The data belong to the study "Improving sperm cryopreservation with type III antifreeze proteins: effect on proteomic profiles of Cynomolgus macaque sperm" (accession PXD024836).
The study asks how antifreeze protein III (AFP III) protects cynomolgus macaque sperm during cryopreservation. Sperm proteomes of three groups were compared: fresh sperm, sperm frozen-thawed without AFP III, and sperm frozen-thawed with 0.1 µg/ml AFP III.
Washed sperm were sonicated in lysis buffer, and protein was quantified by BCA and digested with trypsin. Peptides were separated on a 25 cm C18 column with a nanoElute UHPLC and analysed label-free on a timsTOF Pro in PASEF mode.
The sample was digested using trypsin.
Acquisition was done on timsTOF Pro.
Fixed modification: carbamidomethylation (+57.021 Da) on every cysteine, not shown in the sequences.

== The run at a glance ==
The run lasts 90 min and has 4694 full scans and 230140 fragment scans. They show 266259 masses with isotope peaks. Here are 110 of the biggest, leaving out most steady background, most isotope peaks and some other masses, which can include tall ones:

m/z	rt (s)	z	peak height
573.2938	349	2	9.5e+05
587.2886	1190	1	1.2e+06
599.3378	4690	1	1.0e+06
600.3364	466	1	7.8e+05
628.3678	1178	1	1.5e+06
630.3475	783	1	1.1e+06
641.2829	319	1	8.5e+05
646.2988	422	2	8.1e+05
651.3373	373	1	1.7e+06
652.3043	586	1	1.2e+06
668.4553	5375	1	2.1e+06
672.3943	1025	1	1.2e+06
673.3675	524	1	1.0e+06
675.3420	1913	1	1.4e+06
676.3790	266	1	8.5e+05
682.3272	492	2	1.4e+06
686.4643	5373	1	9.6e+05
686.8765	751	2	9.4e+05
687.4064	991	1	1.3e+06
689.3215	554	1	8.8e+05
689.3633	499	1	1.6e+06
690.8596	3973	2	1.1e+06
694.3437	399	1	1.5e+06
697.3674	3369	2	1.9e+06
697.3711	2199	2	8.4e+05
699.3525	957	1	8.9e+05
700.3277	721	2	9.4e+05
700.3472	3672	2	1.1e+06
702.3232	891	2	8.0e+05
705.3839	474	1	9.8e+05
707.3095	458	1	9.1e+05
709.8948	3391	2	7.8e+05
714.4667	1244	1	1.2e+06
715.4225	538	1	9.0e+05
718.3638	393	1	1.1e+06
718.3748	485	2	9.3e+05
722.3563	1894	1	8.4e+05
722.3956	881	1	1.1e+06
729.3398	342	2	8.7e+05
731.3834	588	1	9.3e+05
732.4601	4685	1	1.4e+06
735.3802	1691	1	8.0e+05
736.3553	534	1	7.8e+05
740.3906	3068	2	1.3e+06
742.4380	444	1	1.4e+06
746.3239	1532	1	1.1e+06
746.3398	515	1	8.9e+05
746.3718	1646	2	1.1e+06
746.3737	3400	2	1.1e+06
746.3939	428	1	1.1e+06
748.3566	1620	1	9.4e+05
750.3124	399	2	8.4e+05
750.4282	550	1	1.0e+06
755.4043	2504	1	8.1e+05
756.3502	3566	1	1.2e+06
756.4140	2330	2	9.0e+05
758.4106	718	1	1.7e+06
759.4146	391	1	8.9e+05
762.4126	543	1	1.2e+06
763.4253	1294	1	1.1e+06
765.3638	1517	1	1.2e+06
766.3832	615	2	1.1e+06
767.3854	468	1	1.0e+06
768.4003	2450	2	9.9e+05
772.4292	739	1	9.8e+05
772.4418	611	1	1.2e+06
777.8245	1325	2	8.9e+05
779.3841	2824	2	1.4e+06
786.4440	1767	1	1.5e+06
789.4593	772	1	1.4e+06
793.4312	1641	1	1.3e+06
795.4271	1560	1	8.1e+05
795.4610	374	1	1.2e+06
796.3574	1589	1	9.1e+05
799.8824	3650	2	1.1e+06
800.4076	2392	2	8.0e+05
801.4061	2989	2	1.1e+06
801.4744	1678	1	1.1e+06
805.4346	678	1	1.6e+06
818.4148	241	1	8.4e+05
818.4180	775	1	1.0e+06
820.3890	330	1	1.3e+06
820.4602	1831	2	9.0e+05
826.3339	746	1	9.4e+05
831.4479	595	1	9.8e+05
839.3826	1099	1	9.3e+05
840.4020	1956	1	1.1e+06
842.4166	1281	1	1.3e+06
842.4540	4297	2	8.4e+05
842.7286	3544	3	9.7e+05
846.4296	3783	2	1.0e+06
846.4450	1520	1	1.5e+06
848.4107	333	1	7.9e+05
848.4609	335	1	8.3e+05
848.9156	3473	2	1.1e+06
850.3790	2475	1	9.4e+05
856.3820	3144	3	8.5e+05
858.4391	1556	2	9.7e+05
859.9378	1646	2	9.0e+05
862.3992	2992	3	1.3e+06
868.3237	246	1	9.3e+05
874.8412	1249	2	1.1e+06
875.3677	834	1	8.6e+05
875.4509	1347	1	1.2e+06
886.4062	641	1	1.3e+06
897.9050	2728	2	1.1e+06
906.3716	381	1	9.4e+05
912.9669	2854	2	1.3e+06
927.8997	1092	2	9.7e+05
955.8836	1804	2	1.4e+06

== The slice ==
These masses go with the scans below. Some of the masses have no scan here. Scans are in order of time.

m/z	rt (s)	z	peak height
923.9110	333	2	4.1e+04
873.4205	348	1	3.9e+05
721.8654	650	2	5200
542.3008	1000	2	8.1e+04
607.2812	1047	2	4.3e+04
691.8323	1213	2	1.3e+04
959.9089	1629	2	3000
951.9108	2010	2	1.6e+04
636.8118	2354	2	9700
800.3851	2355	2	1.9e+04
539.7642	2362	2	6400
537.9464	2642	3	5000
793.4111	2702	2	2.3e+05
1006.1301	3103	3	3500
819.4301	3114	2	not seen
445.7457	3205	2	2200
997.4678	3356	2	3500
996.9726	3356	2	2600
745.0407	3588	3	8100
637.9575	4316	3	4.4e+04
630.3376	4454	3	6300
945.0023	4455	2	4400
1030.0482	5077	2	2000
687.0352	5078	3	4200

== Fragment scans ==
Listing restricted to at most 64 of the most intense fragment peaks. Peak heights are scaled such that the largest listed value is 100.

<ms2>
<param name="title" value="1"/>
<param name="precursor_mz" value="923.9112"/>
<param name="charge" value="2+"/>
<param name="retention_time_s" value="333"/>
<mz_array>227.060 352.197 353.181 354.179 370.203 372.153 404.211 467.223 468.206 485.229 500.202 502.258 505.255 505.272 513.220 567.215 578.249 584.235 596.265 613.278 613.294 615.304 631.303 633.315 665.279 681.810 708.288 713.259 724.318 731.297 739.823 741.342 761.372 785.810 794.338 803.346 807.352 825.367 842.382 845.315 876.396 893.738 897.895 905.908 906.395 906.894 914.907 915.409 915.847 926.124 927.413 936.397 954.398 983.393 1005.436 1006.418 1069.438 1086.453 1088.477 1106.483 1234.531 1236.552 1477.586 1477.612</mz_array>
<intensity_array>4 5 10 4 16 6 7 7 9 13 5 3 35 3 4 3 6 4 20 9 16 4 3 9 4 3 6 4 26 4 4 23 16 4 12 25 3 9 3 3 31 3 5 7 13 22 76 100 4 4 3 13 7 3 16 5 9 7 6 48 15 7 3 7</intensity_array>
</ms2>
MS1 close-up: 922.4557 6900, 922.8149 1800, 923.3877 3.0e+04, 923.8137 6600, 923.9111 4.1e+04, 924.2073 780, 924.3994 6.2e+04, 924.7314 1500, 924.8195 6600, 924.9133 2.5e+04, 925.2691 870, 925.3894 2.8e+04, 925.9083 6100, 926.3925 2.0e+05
Peptide: QIQDQQTEDQQTQEK [0.99]
Peak annotations:
| m/z | ion |
|---|---|
| 404.211 | y3 |
| 505.255 | y4 |
| 633.315 | y5 |
| 761.372 | y6 |
| 876.396 | y7 |
| 1005.436 | y8 |
| 1106.483 | y9 |
| 1234.531 | y10 |
| 681.810 | y11^2 |
| 1477.612 | y12 |
| 803.346 | y13^2 |
| 370.203 | b3 |
| 485.229 | b4 |
| 613.294 | b5 |
| 741.342 | b6 |
| 842.382 | b7 |
| 1086.453 | b9 |
| 615.304 | y5-H2O |
| 1088.477 | y9-H2O |
| 794.338 | y13-H2O^2 |
| 352.197 | b3-H2O |
| 353.181 | b3-NH3 |
| 467.223 | b4-H2O |
| 468.206 | b4-NH3 |
| 596.265 | b5-NH3 |
| 724.318 | b6-NH3 |
| 825.367 | b7-NH3 |
| 954.398 | b8-NH3 |
| 1069.438 | b9-NH3 |
| 914.907 | precursor-H2O^2 |
| 915.409 | precursor-NH3^2 |
| 500.202 | internal-QDQQ |

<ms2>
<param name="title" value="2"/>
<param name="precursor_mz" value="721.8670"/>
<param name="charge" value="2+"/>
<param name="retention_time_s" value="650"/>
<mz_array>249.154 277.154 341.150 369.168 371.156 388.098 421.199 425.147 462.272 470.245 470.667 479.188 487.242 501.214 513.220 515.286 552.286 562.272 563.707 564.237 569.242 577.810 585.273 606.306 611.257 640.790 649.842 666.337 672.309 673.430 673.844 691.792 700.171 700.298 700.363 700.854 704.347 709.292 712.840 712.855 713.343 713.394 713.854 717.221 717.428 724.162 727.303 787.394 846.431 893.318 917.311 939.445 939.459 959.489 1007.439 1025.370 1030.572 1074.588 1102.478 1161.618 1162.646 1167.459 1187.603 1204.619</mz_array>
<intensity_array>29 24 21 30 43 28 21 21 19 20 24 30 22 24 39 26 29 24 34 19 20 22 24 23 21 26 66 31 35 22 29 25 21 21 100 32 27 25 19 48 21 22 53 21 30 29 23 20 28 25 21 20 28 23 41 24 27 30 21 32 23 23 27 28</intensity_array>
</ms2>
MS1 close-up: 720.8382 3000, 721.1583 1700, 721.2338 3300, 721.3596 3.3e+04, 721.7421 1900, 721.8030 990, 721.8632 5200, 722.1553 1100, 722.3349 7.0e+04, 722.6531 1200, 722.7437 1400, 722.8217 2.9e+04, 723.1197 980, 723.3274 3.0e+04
Peptide: none found

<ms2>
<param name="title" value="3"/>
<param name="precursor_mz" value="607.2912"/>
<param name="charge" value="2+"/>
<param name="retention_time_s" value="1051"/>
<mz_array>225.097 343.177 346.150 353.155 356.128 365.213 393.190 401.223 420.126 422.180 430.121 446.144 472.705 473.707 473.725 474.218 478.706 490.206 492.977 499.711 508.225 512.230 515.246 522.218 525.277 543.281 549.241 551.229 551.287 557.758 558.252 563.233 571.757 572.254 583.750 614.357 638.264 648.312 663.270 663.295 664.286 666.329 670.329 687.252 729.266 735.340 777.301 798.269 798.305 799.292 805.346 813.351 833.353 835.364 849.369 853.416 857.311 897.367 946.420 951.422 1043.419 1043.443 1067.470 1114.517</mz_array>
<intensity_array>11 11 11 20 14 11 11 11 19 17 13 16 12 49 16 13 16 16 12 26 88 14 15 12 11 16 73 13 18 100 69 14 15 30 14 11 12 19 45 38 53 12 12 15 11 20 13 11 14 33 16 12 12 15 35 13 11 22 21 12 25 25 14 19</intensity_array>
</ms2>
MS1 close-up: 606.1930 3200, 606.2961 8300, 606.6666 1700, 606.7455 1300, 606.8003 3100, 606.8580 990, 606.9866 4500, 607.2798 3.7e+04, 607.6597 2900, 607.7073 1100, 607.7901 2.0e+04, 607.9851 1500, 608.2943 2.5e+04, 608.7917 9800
Peptide: VVS[Dehydrated]PWNSEDAK [0.90]
Peak annotations:
| m/z | ion |
|---|---|
| 549.241 | y5 |
| 663.295 | y6 |
| 849.369 | y7 |
| 946.420 | y8 |
| 473.725 | y8^2 |
| 508.225 | y9^2 |
| 1114.517 | y10 |
| 557.758 | y10^2 |
| 365.213 | b4 |
| 551.287 | b5 |
| 1067.470 | b10 |
| 499.711 | y9-NH3^2 |
| 648.312 | b6-NH3 |
| 735.340 | b7-NH3 |

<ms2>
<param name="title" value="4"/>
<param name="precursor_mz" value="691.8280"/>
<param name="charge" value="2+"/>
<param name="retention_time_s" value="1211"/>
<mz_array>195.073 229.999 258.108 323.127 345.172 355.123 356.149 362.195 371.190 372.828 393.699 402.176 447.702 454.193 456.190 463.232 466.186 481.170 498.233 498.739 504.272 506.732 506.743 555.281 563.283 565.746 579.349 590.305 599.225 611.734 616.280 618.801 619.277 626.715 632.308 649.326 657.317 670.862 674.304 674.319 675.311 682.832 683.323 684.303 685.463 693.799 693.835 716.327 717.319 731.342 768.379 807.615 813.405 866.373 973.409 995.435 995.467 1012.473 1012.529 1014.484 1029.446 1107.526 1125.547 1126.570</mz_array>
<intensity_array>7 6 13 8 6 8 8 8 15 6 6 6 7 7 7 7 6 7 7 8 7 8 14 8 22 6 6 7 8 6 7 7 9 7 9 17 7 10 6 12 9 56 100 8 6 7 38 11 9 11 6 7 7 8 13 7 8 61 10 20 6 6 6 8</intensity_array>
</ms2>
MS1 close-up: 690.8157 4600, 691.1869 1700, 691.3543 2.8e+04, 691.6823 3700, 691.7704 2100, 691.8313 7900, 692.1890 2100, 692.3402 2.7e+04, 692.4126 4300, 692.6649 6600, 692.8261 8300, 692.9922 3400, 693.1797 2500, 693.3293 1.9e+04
Peptide: QELPEHWTNTK [0.45]
Peak annotations:
| m/z | ion |
|---|---|
| 362.195 | y3 |
| 649.326 | y5 |
| 393.699 | y6^2 |
| 1012.473 | y8 |
| 506.743 | y8^2 |
| 1125.547 | y9 |
| 563.283 | y9^2 |
| 258.108 | b2 |
| 371.190 | b3 |
| 345.172 | y3-NH3 |
| 632.308 | y5-NH3 |
| 768.379 | y6-H2O |
| 995.467 | y8-NH3 |
| 498.233 | y8-NH3^2 |
| 618.801 | y10-H2O^2 |
| 716.327 | b6-H2O |
| 717.319 | b6-NH3 |
| 682.832 | precursor-H2O^2 |
| 683.323 | precursor-NH3^2 |
| 402.176 | internal-WTN |
| 498.739 | y8-NH3^2 iso1 |

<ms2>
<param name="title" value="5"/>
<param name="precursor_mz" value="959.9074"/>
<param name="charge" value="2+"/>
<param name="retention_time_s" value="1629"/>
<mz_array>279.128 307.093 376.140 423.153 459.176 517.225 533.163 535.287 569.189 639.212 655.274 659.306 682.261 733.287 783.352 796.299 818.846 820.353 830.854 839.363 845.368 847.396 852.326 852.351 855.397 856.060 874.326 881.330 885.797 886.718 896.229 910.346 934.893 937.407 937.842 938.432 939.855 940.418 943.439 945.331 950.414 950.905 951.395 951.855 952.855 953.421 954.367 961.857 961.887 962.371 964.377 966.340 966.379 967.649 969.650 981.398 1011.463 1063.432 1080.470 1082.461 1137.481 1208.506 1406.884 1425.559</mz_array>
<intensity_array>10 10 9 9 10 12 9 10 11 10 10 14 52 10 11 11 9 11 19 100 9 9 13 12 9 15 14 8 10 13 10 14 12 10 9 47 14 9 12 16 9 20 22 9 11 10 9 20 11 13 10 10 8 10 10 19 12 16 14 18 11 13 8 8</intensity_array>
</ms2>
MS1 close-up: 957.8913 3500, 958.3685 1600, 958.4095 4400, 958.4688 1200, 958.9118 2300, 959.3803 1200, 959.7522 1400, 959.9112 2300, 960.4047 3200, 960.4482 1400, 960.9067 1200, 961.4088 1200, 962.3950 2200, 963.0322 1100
Peptide: EEYM[Oxidation]LNNAVGSCQKPY [0.75]
Peak annotations:
| m/z | ion |
|---|---|
| 279.128 | y2 |
| 535.287 | y4 |
| 839.363 | y7 |
| 938.432 | y8 |
| 569.189 | b4 |
| 682.261 | b5 |
| 796.299 | b6 |
| 910.346 | b7 |
| 981.398 | b8 |
| 1080.470 | b9 |
| 1137.481 | b10 |
| 964.377 | b8-NH3 |
| 1063.432 | b9-NH3 |
| 950.905 | precursor-H2O^2 |
| 951.395 | precursor-NH3^2 |

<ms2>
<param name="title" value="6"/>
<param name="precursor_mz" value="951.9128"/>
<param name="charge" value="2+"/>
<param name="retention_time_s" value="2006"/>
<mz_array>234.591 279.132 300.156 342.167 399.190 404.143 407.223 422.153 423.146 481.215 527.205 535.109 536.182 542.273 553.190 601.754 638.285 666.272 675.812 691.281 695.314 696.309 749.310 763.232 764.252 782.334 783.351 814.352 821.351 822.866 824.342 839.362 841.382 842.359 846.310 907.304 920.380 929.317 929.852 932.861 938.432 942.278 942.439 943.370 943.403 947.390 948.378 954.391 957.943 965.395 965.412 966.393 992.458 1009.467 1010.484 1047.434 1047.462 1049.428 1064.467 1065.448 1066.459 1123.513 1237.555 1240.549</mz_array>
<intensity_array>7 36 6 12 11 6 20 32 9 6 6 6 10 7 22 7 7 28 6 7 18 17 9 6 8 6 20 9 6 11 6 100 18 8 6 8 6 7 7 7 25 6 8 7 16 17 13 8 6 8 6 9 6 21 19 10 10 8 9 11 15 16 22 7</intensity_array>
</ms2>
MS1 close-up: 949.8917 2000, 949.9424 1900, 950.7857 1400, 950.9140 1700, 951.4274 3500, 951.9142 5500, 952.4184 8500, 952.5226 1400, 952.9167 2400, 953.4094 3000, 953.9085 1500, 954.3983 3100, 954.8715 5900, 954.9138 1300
Peptide: EEYMLNNAVGSCQKPY [0.99]
Peak annotations:
| m/z | ion |
|---|---|
| 279.132 | y2 |
| 407.223 | y3 |
| 695.314 | y5 |
| 782.334 | y6 |
| 839.362 | y7 |
| 938.432 | y8 |
| 1009.467 | y9 |
| 1123.513 | y10 |
| 1237.555 | y11 |
| 675.812 | y12^2 |
| 822.866 | y14^2 |
| 422.153 | b3 |
| 553.190 | b4 |
| 666.272 | b5 |
| 965.395 | b8 |
| 1064.467 | b9 |
| 821.351 | y7-H2O |
| 992.458 | y9-NH3 |
| 814.352 | y14-NH3^2 |
| 404.143 | b3-H2O |
| 947.390 | b8-H2O |
| 948.378 | b8-NH3 |
| 1047.434 | b9-NH3 |
| 943.403 | precursor-NH3^2 |
| 966.393 | b8 iso1 |

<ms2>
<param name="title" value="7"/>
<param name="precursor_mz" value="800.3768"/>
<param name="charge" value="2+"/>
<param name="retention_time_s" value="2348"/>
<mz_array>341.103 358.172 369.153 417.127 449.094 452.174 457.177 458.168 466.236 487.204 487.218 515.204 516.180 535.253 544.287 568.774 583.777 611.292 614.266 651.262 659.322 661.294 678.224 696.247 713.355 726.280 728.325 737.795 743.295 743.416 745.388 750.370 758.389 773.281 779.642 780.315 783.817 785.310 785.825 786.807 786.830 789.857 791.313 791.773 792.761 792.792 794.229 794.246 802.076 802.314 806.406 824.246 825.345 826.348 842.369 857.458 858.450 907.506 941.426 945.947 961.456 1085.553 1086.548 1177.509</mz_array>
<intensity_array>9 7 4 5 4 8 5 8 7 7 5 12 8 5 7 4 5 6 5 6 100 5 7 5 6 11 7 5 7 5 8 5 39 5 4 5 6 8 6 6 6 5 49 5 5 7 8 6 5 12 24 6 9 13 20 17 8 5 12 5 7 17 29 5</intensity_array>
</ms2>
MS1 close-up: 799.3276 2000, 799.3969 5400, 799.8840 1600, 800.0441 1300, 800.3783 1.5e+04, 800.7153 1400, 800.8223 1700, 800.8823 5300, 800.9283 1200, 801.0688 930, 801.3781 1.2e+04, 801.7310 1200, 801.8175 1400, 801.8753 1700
Peptide: GVEDNPMVVPLCNR [0.90]
Peak annotations:
| m/z | ion |
|---|---|
| 659.322 | y5 |
| 758.389 | y6 |
| 857.458 | y7 |
| 1085.553 | y9 |
| 515.204 | b5 |
| 743.295 | b7 |
| 842.369 | b8 |
| 941.426 | b9 |
| 458.168 | internal-DNPM |

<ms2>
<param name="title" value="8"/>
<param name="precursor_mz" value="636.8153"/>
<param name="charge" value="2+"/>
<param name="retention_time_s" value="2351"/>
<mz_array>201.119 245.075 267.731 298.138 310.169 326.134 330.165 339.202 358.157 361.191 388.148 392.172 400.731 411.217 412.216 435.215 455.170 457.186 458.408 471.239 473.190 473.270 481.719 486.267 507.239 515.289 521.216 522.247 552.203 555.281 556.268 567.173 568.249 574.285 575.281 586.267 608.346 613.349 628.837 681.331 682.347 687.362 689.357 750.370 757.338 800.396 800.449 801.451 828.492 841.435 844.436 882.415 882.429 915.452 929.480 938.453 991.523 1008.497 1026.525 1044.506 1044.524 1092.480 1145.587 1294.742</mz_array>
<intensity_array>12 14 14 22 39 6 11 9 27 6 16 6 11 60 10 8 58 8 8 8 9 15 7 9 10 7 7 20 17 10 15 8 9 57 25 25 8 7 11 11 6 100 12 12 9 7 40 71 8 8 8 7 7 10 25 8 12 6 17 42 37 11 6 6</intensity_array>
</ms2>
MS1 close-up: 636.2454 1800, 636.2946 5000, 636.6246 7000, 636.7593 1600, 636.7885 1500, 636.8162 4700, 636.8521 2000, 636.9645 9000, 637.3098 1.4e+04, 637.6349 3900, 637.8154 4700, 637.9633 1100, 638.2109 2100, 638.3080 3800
Peptide: EVDELLYTYK [0.99]
Peak annotations:
| m/z | ion |
|---|---|
| 310.169 | y2 |
| 411.217 | y3 |
| 574.285 | y4 |
| 687.362 | y5 |
| 800.449 | y6 |
| 400.731 | y6^2 |
| 929.480 | y7 |
| 1044.524 | y8 |
| 473.190 | b4 |
| 586.267 | b5 |
| 556.268 | y4-H2O |
| 1026.525 | y8-H2O |
| 326.134 | b3-H2O |
| 455.170 | b4-H2O |
| 568.249 | b5-H2O |
| 681.331 | b6-H2O |
| 201.119 | a2 |
| 245.075 | internal-DE |
| 358.157 | internal-DEL |
| 471.239 | internal-DELL |

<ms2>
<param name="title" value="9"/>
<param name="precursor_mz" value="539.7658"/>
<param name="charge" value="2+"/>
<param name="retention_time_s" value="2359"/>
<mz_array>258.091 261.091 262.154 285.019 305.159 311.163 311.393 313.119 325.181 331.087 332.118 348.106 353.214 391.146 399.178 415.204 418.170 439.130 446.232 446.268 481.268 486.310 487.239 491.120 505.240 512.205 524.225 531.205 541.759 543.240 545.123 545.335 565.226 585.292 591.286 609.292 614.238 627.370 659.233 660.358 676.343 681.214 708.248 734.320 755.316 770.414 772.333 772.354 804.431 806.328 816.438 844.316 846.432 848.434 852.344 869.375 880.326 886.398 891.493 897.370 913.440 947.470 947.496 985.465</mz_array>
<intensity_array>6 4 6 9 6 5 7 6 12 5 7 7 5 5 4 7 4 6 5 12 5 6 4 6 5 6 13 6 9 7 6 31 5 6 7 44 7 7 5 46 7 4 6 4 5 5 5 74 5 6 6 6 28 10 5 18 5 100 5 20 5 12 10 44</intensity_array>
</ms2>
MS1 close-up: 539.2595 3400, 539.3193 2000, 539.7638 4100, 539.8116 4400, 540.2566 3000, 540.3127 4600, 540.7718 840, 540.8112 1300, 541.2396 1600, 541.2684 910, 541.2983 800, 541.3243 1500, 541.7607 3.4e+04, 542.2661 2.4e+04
Peptide: MTWDVALSR [0.99]
Peak annotations:
| m/z | ion |
|---|---|
| 262.154 | y2 |
| 446.268 | y4 |
| 545.335 | y5 |
| 660.358 | y6 |
| 846.432 | y7 |
| 947.496 | y8 |
| 415.204 | y7-NH3^2 |
| 886.398 | b8-H2O |

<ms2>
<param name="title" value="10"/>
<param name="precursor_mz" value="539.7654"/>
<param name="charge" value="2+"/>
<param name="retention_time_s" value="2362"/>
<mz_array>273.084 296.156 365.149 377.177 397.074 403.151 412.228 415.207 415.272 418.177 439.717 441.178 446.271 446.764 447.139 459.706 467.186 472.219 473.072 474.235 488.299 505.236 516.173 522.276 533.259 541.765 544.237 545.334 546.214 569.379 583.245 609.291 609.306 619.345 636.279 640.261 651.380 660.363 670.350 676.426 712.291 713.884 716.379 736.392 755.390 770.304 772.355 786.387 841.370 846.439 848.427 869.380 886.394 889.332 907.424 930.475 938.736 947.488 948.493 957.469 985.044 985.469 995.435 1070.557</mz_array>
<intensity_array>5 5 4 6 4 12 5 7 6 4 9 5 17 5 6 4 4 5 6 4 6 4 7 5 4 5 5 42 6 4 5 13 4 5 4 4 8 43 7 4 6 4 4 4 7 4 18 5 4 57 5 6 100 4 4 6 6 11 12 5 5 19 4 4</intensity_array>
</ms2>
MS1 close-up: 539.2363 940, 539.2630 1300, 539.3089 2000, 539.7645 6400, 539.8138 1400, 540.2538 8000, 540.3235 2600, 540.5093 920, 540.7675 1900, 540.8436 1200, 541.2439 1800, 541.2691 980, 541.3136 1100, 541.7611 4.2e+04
Same precursor as scan 9 and at about the same time. Recurring here: that scan's y4, y5, y6, y7 and y8.
Peptide: MTWDVALSR [0.99]
Peak annotations:
| m/z | ion |
|---|---|
| 446.271 | y4 |
| 545.334 | y5 |
| 660.363 | y6 |
| 846.439 | y7 |
| 947.488 | y8 |
| 415.207 | y7-NH3^2 |
| 472.219 | internal-WDVA |
| 948.493 | y8 iso1 |

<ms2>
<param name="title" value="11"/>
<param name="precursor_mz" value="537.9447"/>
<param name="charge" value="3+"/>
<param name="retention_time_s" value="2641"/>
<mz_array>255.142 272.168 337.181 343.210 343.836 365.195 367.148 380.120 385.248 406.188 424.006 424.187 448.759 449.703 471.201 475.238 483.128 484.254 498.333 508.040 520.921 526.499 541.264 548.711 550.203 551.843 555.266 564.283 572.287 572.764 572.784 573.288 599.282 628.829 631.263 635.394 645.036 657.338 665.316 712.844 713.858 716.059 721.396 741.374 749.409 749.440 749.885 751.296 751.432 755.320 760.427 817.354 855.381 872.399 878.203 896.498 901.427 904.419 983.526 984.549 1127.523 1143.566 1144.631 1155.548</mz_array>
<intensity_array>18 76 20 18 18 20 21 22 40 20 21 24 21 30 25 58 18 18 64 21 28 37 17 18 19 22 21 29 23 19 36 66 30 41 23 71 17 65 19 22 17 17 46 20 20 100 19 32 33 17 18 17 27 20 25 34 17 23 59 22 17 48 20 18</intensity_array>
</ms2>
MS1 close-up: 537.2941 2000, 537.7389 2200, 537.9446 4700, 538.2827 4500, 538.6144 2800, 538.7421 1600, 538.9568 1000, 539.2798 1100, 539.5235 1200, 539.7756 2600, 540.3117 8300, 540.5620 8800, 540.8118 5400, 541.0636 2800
Peptide: LGQGLCSFNHLLPR [0.99]
Peak annotations:
| m/z | ion |
|---|---|
| 272.168 | y2 |
| 385.248 | y3 |
| 498.333 | y4 |
| 635.394 | y5 |
| 749.440 | y6 |
| 896.498 | y7 |
| 448.759 | y7^2 |
| 983.526 | y8 |
| 1143.566 | y9 |
| 572.287 | y9^2 |
| 628.829 | y10^2 |
| 657.338 | y11^2 |
| 749.885 | y13^2 |
| 255.142 | y2-NH3 |
| 712.844 | y12-NH3^2 |
| 741.374 | y13-NH3^2 |

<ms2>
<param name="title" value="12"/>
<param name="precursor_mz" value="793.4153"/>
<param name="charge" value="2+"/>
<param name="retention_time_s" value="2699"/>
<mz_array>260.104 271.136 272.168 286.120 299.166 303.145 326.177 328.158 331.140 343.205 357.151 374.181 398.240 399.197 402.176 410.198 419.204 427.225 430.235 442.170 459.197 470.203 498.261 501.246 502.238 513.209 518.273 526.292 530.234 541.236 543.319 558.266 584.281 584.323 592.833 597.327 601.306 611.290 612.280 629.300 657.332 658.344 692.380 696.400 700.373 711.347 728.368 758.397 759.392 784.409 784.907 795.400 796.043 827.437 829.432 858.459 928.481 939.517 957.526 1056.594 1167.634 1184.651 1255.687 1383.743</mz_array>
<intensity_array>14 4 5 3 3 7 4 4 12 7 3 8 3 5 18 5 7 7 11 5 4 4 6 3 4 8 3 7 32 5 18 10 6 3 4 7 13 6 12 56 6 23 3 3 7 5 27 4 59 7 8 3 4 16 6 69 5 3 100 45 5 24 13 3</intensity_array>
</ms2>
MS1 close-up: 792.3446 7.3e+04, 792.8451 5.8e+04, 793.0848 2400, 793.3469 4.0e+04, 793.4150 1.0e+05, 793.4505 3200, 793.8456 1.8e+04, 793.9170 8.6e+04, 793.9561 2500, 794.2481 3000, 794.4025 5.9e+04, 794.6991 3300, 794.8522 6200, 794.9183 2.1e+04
Peptide: AMGAAQVVVTDLSAPR [0.99]
Peak annotations:
| m/z | ion |
|---|---|
| 272.168 | y2 |
| 343.205 | y3 |
| 430.235 | y4 |
| 543.319 | y5 |
| 658.344 | y6 |
| 759.392 | y7 |
| 858.459 | y8 |
| 957.526 | y9 |
| 1056.594 | y10 |
| 1184.651 | y11 |
| 592.833 | y11^2 |
| 1255.687 | y12 |
| 1383.743 | y14 |
| 692.380 | y14^2 |
| 260.104 | b3 |
| 331.140 | b4 |
| 402.176 | b5 |
| 530.234 | b6 |
| 629.300 | b7 |
| 728.368 | b8 |
| 827.437 | b9 |
| 928.481 | b10 |
| 326.177 | y3-NH3 |
| 526.292 | y5-NH3 |
| 939.517 | y9-H2O |
| 1167.634 | y11-NH3 |
| 513.209 | b6-NH3 |
| 611.290 | b7-H2O |
| 612.280 | b7-NH3 |
| 711.347 | b8-NH3 |
| 303.145 | a4 |
| 374.181 | a5 |
| 502.238 | a6 |
| 601.306 | a7 |
| 700.373 | a8 |
| 784.409 | precursor-H2O^2 |
| 784.907 | precursor-NH3^2 |
| 271.136 | internal-AAQ |
| 299.166 | internal-AQV |
| 328.158 | internal-GAAQ |

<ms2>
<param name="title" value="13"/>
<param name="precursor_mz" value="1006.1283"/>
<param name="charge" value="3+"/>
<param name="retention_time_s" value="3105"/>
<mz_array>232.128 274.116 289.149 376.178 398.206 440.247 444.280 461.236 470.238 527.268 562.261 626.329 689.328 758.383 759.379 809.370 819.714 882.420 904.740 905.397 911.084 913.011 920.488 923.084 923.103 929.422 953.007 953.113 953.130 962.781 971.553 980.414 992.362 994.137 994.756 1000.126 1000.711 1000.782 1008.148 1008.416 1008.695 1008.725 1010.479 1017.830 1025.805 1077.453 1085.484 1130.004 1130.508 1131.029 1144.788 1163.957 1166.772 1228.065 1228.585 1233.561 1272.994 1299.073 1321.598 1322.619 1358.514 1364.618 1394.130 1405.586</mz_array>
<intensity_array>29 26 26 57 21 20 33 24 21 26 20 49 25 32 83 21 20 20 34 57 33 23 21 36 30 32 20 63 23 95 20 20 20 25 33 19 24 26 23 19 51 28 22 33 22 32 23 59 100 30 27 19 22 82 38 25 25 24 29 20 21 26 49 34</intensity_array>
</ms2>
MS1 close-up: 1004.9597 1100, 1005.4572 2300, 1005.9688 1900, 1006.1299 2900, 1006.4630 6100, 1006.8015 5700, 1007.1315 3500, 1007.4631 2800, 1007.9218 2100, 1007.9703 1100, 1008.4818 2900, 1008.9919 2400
Peptide: LGIHSESCHGWILGEHGDSSVPVWSGVN [0.60]
Peak annotations:
| m/z | ion |
|---|---|
| 232.128 | y2 |
| 289.149 | y3 |
| 376.178 | y4 |
| 562.261 | y5 |
| 758.383 | y7 |
| 689.328 | b12^2 |
| 1130.004 | b21^2 |
| 1228.065 | b23^2 |
| 1364.618 | b25^2 |
| 1322.619 | y13-H2O |
| 1000.126 | precursor-H2O^3 |
| 1130.508 | b21^2 iso1 |

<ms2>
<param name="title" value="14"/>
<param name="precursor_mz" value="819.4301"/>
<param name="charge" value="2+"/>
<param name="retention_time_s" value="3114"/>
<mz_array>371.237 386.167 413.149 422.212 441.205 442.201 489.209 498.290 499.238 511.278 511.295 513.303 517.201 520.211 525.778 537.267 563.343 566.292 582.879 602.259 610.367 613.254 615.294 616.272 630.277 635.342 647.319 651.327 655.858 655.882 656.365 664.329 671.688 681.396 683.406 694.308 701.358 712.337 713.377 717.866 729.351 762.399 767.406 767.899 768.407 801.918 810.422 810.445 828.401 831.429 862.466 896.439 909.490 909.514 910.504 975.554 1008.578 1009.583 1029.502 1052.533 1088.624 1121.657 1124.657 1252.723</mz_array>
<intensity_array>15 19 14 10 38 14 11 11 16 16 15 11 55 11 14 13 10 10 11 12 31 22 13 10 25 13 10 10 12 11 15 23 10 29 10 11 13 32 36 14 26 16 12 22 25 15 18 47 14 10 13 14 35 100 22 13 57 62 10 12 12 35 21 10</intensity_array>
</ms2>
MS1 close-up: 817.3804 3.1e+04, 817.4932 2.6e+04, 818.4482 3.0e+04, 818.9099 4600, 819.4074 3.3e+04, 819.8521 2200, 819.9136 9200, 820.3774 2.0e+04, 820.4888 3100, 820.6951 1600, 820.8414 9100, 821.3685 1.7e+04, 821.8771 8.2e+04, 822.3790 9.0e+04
Peptide: NVDGMLVVEAVHNLK [0.99]
Peak annotations:
| m/z | ion |
|---|---|
| 511.295 | y4 |
| 610.367 | y5 |
| 681.396 | y6 |
| 810.445 | y7 |
| 909.514 | y8 |
| 1008.578 | y9 |
| 1121.657 | y10 |
| 1252.723 | y11 |
| 762.399 | y14^2 |
| 386.167 | b4 |
| 517.201 | b5 |
| 630.277 | b6 |
| 729.351 | b7 |
| 613.254 | b6-NH3 |
| 712.337 | b7-NH3 |
| 489.209 | a5 |
| 701.358 | a7 |
| 810.422 | precursor-H2O^2 |
| 422.212 | internal-AVHN |
| 1009.583 | y9 iso1 |

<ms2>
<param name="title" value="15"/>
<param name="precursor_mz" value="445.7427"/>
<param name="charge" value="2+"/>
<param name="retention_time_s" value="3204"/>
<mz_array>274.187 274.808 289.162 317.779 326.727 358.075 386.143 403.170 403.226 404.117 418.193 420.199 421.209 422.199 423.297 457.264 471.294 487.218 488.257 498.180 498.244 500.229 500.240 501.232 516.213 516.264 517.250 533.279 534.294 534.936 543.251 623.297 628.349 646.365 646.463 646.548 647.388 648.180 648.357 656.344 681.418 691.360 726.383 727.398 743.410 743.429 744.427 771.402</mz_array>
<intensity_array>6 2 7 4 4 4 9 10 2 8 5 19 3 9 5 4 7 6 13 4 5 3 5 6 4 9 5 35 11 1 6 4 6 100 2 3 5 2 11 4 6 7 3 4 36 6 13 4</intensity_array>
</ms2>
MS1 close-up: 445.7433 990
Peptide: MILLMNR [0.55]
Peak annotations:
| m/z | ion |
|---|---|
| 289.162 | y2 |
| 420.199 | y3 |
| 533.279 | y4 |
| 646.365 | y5 |
| 471.294 | b4 |
| 403.170 | y3-NH3 |
| 516.264 | y4-NH3 |

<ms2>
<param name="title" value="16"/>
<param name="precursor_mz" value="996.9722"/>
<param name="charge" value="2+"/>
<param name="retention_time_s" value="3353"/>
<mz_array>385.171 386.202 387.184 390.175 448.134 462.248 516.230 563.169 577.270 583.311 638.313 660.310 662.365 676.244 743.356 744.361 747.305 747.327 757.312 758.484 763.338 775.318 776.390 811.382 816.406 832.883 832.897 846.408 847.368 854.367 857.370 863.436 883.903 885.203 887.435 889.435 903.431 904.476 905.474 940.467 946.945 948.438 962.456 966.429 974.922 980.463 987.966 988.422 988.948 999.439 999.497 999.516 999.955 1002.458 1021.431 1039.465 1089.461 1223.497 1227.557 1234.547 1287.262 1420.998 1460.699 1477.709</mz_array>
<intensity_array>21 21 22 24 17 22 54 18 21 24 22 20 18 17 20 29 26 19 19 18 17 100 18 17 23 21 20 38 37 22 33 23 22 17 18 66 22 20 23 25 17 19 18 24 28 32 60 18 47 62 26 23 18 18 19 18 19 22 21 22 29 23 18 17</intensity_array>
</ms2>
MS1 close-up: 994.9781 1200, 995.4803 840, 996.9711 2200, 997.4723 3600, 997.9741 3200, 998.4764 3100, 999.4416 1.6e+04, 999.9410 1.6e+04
Peptide: DTLGELNTMNNQLSDLSK [0.90]
Peak annotations:
| m/z | ion |
|---|---|
| 462.248 | y4 |
| 662.365 | y6 |
| 904.476 | y8 |
| 1477.709 | y13 |
| 387.184 | b4 |
| 516.230 | b5 |
| 743.356 | b7 |
| 1089.461 | b10 |
| 887.435 | y8-NH3 |
| 1460.699 | y13-NH3 |
| 987.966 | precursor-H2O^2 |
| 905.474 | y8 iso1 |

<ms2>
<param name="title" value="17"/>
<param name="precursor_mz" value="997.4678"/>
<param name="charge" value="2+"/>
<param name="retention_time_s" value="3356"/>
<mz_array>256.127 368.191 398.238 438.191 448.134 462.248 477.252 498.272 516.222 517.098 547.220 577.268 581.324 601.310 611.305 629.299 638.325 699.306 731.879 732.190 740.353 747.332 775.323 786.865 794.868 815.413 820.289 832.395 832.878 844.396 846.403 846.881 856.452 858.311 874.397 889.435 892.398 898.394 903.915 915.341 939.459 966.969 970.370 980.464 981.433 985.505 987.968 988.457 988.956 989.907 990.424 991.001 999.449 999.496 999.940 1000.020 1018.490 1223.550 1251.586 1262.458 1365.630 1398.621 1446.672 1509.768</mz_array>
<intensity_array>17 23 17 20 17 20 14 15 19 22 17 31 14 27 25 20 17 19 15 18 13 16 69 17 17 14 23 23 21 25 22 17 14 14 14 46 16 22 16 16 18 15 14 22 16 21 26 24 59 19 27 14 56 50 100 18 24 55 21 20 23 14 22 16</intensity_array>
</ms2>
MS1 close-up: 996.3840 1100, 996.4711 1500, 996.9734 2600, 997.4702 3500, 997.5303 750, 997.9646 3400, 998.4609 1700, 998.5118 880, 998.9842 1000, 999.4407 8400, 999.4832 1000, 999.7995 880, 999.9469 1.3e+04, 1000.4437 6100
Peptide: none found

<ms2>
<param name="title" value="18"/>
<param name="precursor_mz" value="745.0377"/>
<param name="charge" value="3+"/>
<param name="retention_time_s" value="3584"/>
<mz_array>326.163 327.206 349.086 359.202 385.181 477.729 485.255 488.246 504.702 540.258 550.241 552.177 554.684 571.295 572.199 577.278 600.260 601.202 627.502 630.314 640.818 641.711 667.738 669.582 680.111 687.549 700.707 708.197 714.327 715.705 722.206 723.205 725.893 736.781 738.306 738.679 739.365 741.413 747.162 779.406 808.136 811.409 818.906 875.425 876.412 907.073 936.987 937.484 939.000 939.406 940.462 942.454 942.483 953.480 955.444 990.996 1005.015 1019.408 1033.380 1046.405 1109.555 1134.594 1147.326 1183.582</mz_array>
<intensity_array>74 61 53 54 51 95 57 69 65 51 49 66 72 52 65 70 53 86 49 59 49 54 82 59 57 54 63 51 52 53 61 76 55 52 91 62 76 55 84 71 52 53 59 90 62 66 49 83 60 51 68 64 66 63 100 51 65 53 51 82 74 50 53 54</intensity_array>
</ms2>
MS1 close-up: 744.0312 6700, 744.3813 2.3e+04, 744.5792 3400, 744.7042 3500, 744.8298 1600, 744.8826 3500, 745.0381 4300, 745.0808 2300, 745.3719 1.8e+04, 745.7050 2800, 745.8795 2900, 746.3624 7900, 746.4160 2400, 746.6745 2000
Peptide: unassigned

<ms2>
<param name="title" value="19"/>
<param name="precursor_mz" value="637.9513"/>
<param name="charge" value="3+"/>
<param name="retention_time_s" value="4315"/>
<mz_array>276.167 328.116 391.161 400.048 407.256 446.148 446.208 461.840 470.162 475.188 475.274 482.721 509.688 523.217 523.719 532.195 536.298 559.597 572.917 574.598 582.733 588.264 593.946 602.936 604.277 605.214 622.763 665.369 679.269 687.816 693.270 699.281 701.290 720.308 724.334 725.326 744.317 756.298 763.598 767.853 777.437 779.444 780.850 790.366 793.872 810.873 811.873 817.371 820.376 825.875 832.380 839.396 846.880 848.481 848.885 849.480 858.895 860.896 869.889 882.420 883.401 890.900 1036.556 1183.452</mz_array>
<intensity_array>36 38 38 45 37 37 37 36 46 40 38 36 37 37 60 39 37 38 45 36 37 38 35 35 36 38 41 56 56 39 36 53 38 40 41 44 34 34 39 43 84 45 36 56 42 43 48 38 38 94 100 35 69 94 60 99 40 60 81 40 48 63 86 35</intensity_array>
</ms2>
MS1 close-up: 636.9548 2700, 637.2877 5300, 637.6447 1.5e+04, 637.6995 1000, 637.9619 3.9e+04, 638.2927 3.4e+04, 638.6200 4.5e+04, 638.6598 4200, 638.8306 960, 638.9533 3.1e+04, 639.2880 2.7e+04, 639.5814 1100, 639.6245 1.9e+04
Peptide: YDDIPVEATGNNCPPHI [0.35]
Peak annotations:
| m/z | ion |
|---|---|
| 817.371 | y15^2 |
| 832.380 | b7 |
| 890.900 | b16^2 |
| 720.308 | y6-NH3 |

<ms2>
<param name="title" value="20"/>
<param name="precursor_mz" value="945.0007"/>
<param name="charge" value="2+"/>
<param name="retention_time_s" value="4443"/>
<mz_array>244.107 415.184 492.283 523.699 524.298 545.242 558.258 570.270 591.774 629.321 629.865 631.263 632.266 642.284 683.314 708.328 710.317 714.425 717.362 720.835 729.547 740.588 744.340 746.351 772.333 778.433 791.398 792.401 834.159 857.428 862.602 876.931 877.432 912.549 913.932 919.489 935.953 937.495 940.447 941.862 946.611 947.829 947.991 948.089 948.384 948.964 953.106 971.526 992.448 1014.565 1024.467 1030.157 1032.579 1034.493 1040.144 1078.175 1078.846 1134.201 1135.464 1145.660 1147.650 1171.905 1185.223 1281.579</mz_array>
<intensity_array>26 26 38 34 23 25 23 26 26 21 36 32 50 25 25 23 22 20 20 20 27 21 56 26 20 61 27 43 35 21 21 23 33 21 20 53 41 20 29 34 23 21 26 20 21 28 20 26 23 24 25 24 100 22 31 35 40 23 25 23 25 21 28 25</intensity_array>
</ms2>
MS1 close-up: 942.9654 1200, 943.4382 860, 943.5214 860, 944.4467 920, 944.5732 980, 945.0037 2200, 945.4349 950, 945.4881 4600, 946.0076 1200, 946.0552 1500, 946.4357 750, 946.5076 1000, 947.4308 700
Peptide: DAFPEAIIIKPSDIFGR [0.90]
Peak annotations:
| m/z | ion |
|---|---|
| 492.283 | y4 |
| 791.398 | y7 |
| 919.489 | y8 |
| 1032.579 | y9 |
| 1145.660 | y10 |
| 629.865 | y11^2 |
| 778.433 | y14^2 |
| 631.263 | b6 |
| 744.340 | b7 |
| 857.428 | b8 |
| 1014.565 | y9-H2O |
| 524.298 | internal-PEAII |

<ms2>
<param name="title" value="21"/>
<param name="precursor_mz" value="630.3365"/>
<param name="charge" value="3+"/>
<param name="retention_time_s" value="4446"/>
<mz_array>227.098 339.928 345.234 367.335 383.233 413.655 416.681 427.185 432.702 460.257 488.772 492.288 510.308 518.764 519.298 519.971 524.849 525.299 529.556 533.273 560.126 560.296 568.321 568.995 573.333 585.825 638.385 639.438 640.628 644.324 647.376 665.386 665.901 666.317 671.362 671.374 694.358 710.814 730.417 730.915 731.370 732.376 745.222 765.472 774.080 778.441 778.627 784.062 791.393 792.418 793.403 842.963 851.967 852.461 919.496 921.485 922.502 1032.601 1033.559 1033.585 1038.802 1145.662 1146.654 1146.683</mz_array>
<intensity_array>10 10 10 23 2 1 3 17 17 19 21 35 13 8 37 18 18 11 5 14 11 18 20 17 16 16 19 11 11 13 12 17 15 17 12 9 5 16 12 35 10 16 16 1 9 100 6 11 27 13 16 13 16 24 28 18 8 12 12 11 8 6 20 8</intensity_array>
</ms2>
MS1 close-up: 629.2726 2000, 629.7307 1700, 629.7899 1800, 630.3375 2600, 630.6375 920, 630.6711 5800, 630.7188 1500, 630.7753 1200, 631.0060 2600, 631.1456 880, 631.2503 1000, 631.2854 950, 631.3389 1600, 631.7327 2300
Same neutral mass as scan 20, in a different charge state and at about the same time. Recurring here: that scan's y4, y7, y8, y9, y10 and y14^2.
Peptide: DAFPEAIIIKPSDIFGR [0.99]
Peak annotations:
| m/z | ion |
|---|---|
| 492.288 | y4 |
| 694.358 | y6 |
| 791.393 | y7 |
| 919.496 | y8 |
| 460.257 | y8^2 |
| 1032.601 | y9 |
| 1145.662 | y10 |
| 573.333 | y10^2 |
| 665.386 | y12^2 |
| 778.441 | y14^2 |
| 519.298 | y14^3 |
| 851.967 | y15^2 |
| 568.321 | y15^3 |
| 842.963 | y15-H2O^2 |

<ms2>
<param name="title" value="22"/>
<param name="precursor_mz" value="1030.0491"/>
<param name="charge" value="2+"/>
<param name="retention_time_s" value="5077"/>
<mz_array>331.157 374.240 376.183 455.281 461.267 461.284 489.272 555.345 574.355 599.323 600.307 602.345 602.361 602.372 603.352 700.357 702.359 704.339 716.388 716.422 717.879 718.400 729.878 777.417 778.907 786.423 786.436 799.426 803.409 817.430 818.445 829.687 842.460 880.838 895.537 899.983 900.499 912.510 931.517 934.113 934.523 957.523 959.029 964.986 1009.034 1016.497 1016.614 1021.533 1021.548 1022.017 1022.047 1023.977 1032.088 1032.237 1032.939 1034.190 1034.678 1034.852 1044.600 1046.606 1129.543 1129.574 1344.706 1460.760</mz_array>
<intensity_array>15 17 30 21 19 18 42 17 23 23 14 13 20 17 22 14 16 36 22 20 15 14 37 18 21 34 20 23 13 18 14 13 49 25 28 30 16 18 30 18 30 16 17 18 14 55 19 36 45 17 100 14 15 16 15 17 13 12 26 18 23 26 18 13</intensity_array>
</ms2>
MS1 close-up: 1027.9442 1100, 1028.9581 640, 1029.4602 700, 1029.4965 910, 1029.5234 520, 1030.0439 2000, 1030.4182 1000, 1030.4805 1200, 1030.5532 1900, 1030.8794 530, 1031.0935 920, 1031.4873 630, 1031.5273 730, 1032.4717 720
Peptide: FLDILNTLISQTTHDLSK [0.99]
Peak annotations:
| m/z | ion |
|---|---|
| 599.323 | y5 |
| 700.357 | y6 |
| 1016.497 | y9 |
| 1129.574 | y10 |
| 842.460 | y15^2 |
| 899.983 | y16^2 |
| 376.183 | b3 |
| 489.272 | b4 |
| 602.361 | b5 |
| 716.388 | b6 |
| 817.430 | b7 |
| 1460.760 | b13 |
| 799.426 | b14^2 |
| 777.417 | y14-NH3^2 |
| 912.510 | b8-H2O |
| 574.355 | a5 |
| 1021.548 | precursor-NH3^2 |
| 331.157 | internal-QTT |
| 455.281 | internal-LDIL |
| 1022.047 | precursor-NH3^2 iso1 |

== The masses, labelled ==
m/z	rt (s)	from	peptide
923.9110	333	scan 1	QIQDQQTEDQQTQEK
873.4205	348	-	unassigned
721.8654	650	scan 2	unassigned
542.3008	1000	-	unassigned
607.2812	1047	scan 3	VVS[Dehydrated]PWNSEDAK
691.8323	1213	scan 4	QELPEHWTNTK (only a guess)
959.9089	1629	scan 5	EEYM[Oxidation]LNNAVGSCQKPY (uncertain)
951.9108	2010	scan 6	EEYMLNNAVGSCQKPY
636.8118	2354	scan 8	EVDELLYTYK
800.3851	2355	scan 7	GVEDNPMVVPLCNR
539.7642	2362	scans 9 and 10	MTWDVALSR
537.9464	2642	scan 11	LGQGLCSFNHLLPR
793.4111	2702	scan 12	AMGAAQVVVTDLSAPR
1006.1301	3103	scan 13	LGIHSESCHGWILGEHGDSSVPVWSGVN (uncertain)
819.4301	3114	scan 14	NVDGMLVVEAVHNLK
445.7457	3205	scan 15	MILLMNR (uncertain)
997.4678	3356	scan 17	unassigned
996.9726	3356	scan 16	DTLGELNTMNNQLSDLSK
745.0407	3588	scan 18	unassigned
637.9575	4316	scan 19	YDDIPVEATGNNCPPHI (only a guess)
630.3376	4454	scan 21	DAFPEAIIIKPSDIFGR
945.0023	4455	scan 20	DAFPEAIIIKPSDIFGR
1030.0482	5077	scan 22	FLDILNTLISQTTHDLSK
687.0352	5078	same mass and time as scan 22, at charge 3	FLDILNTLISQTTHDLSK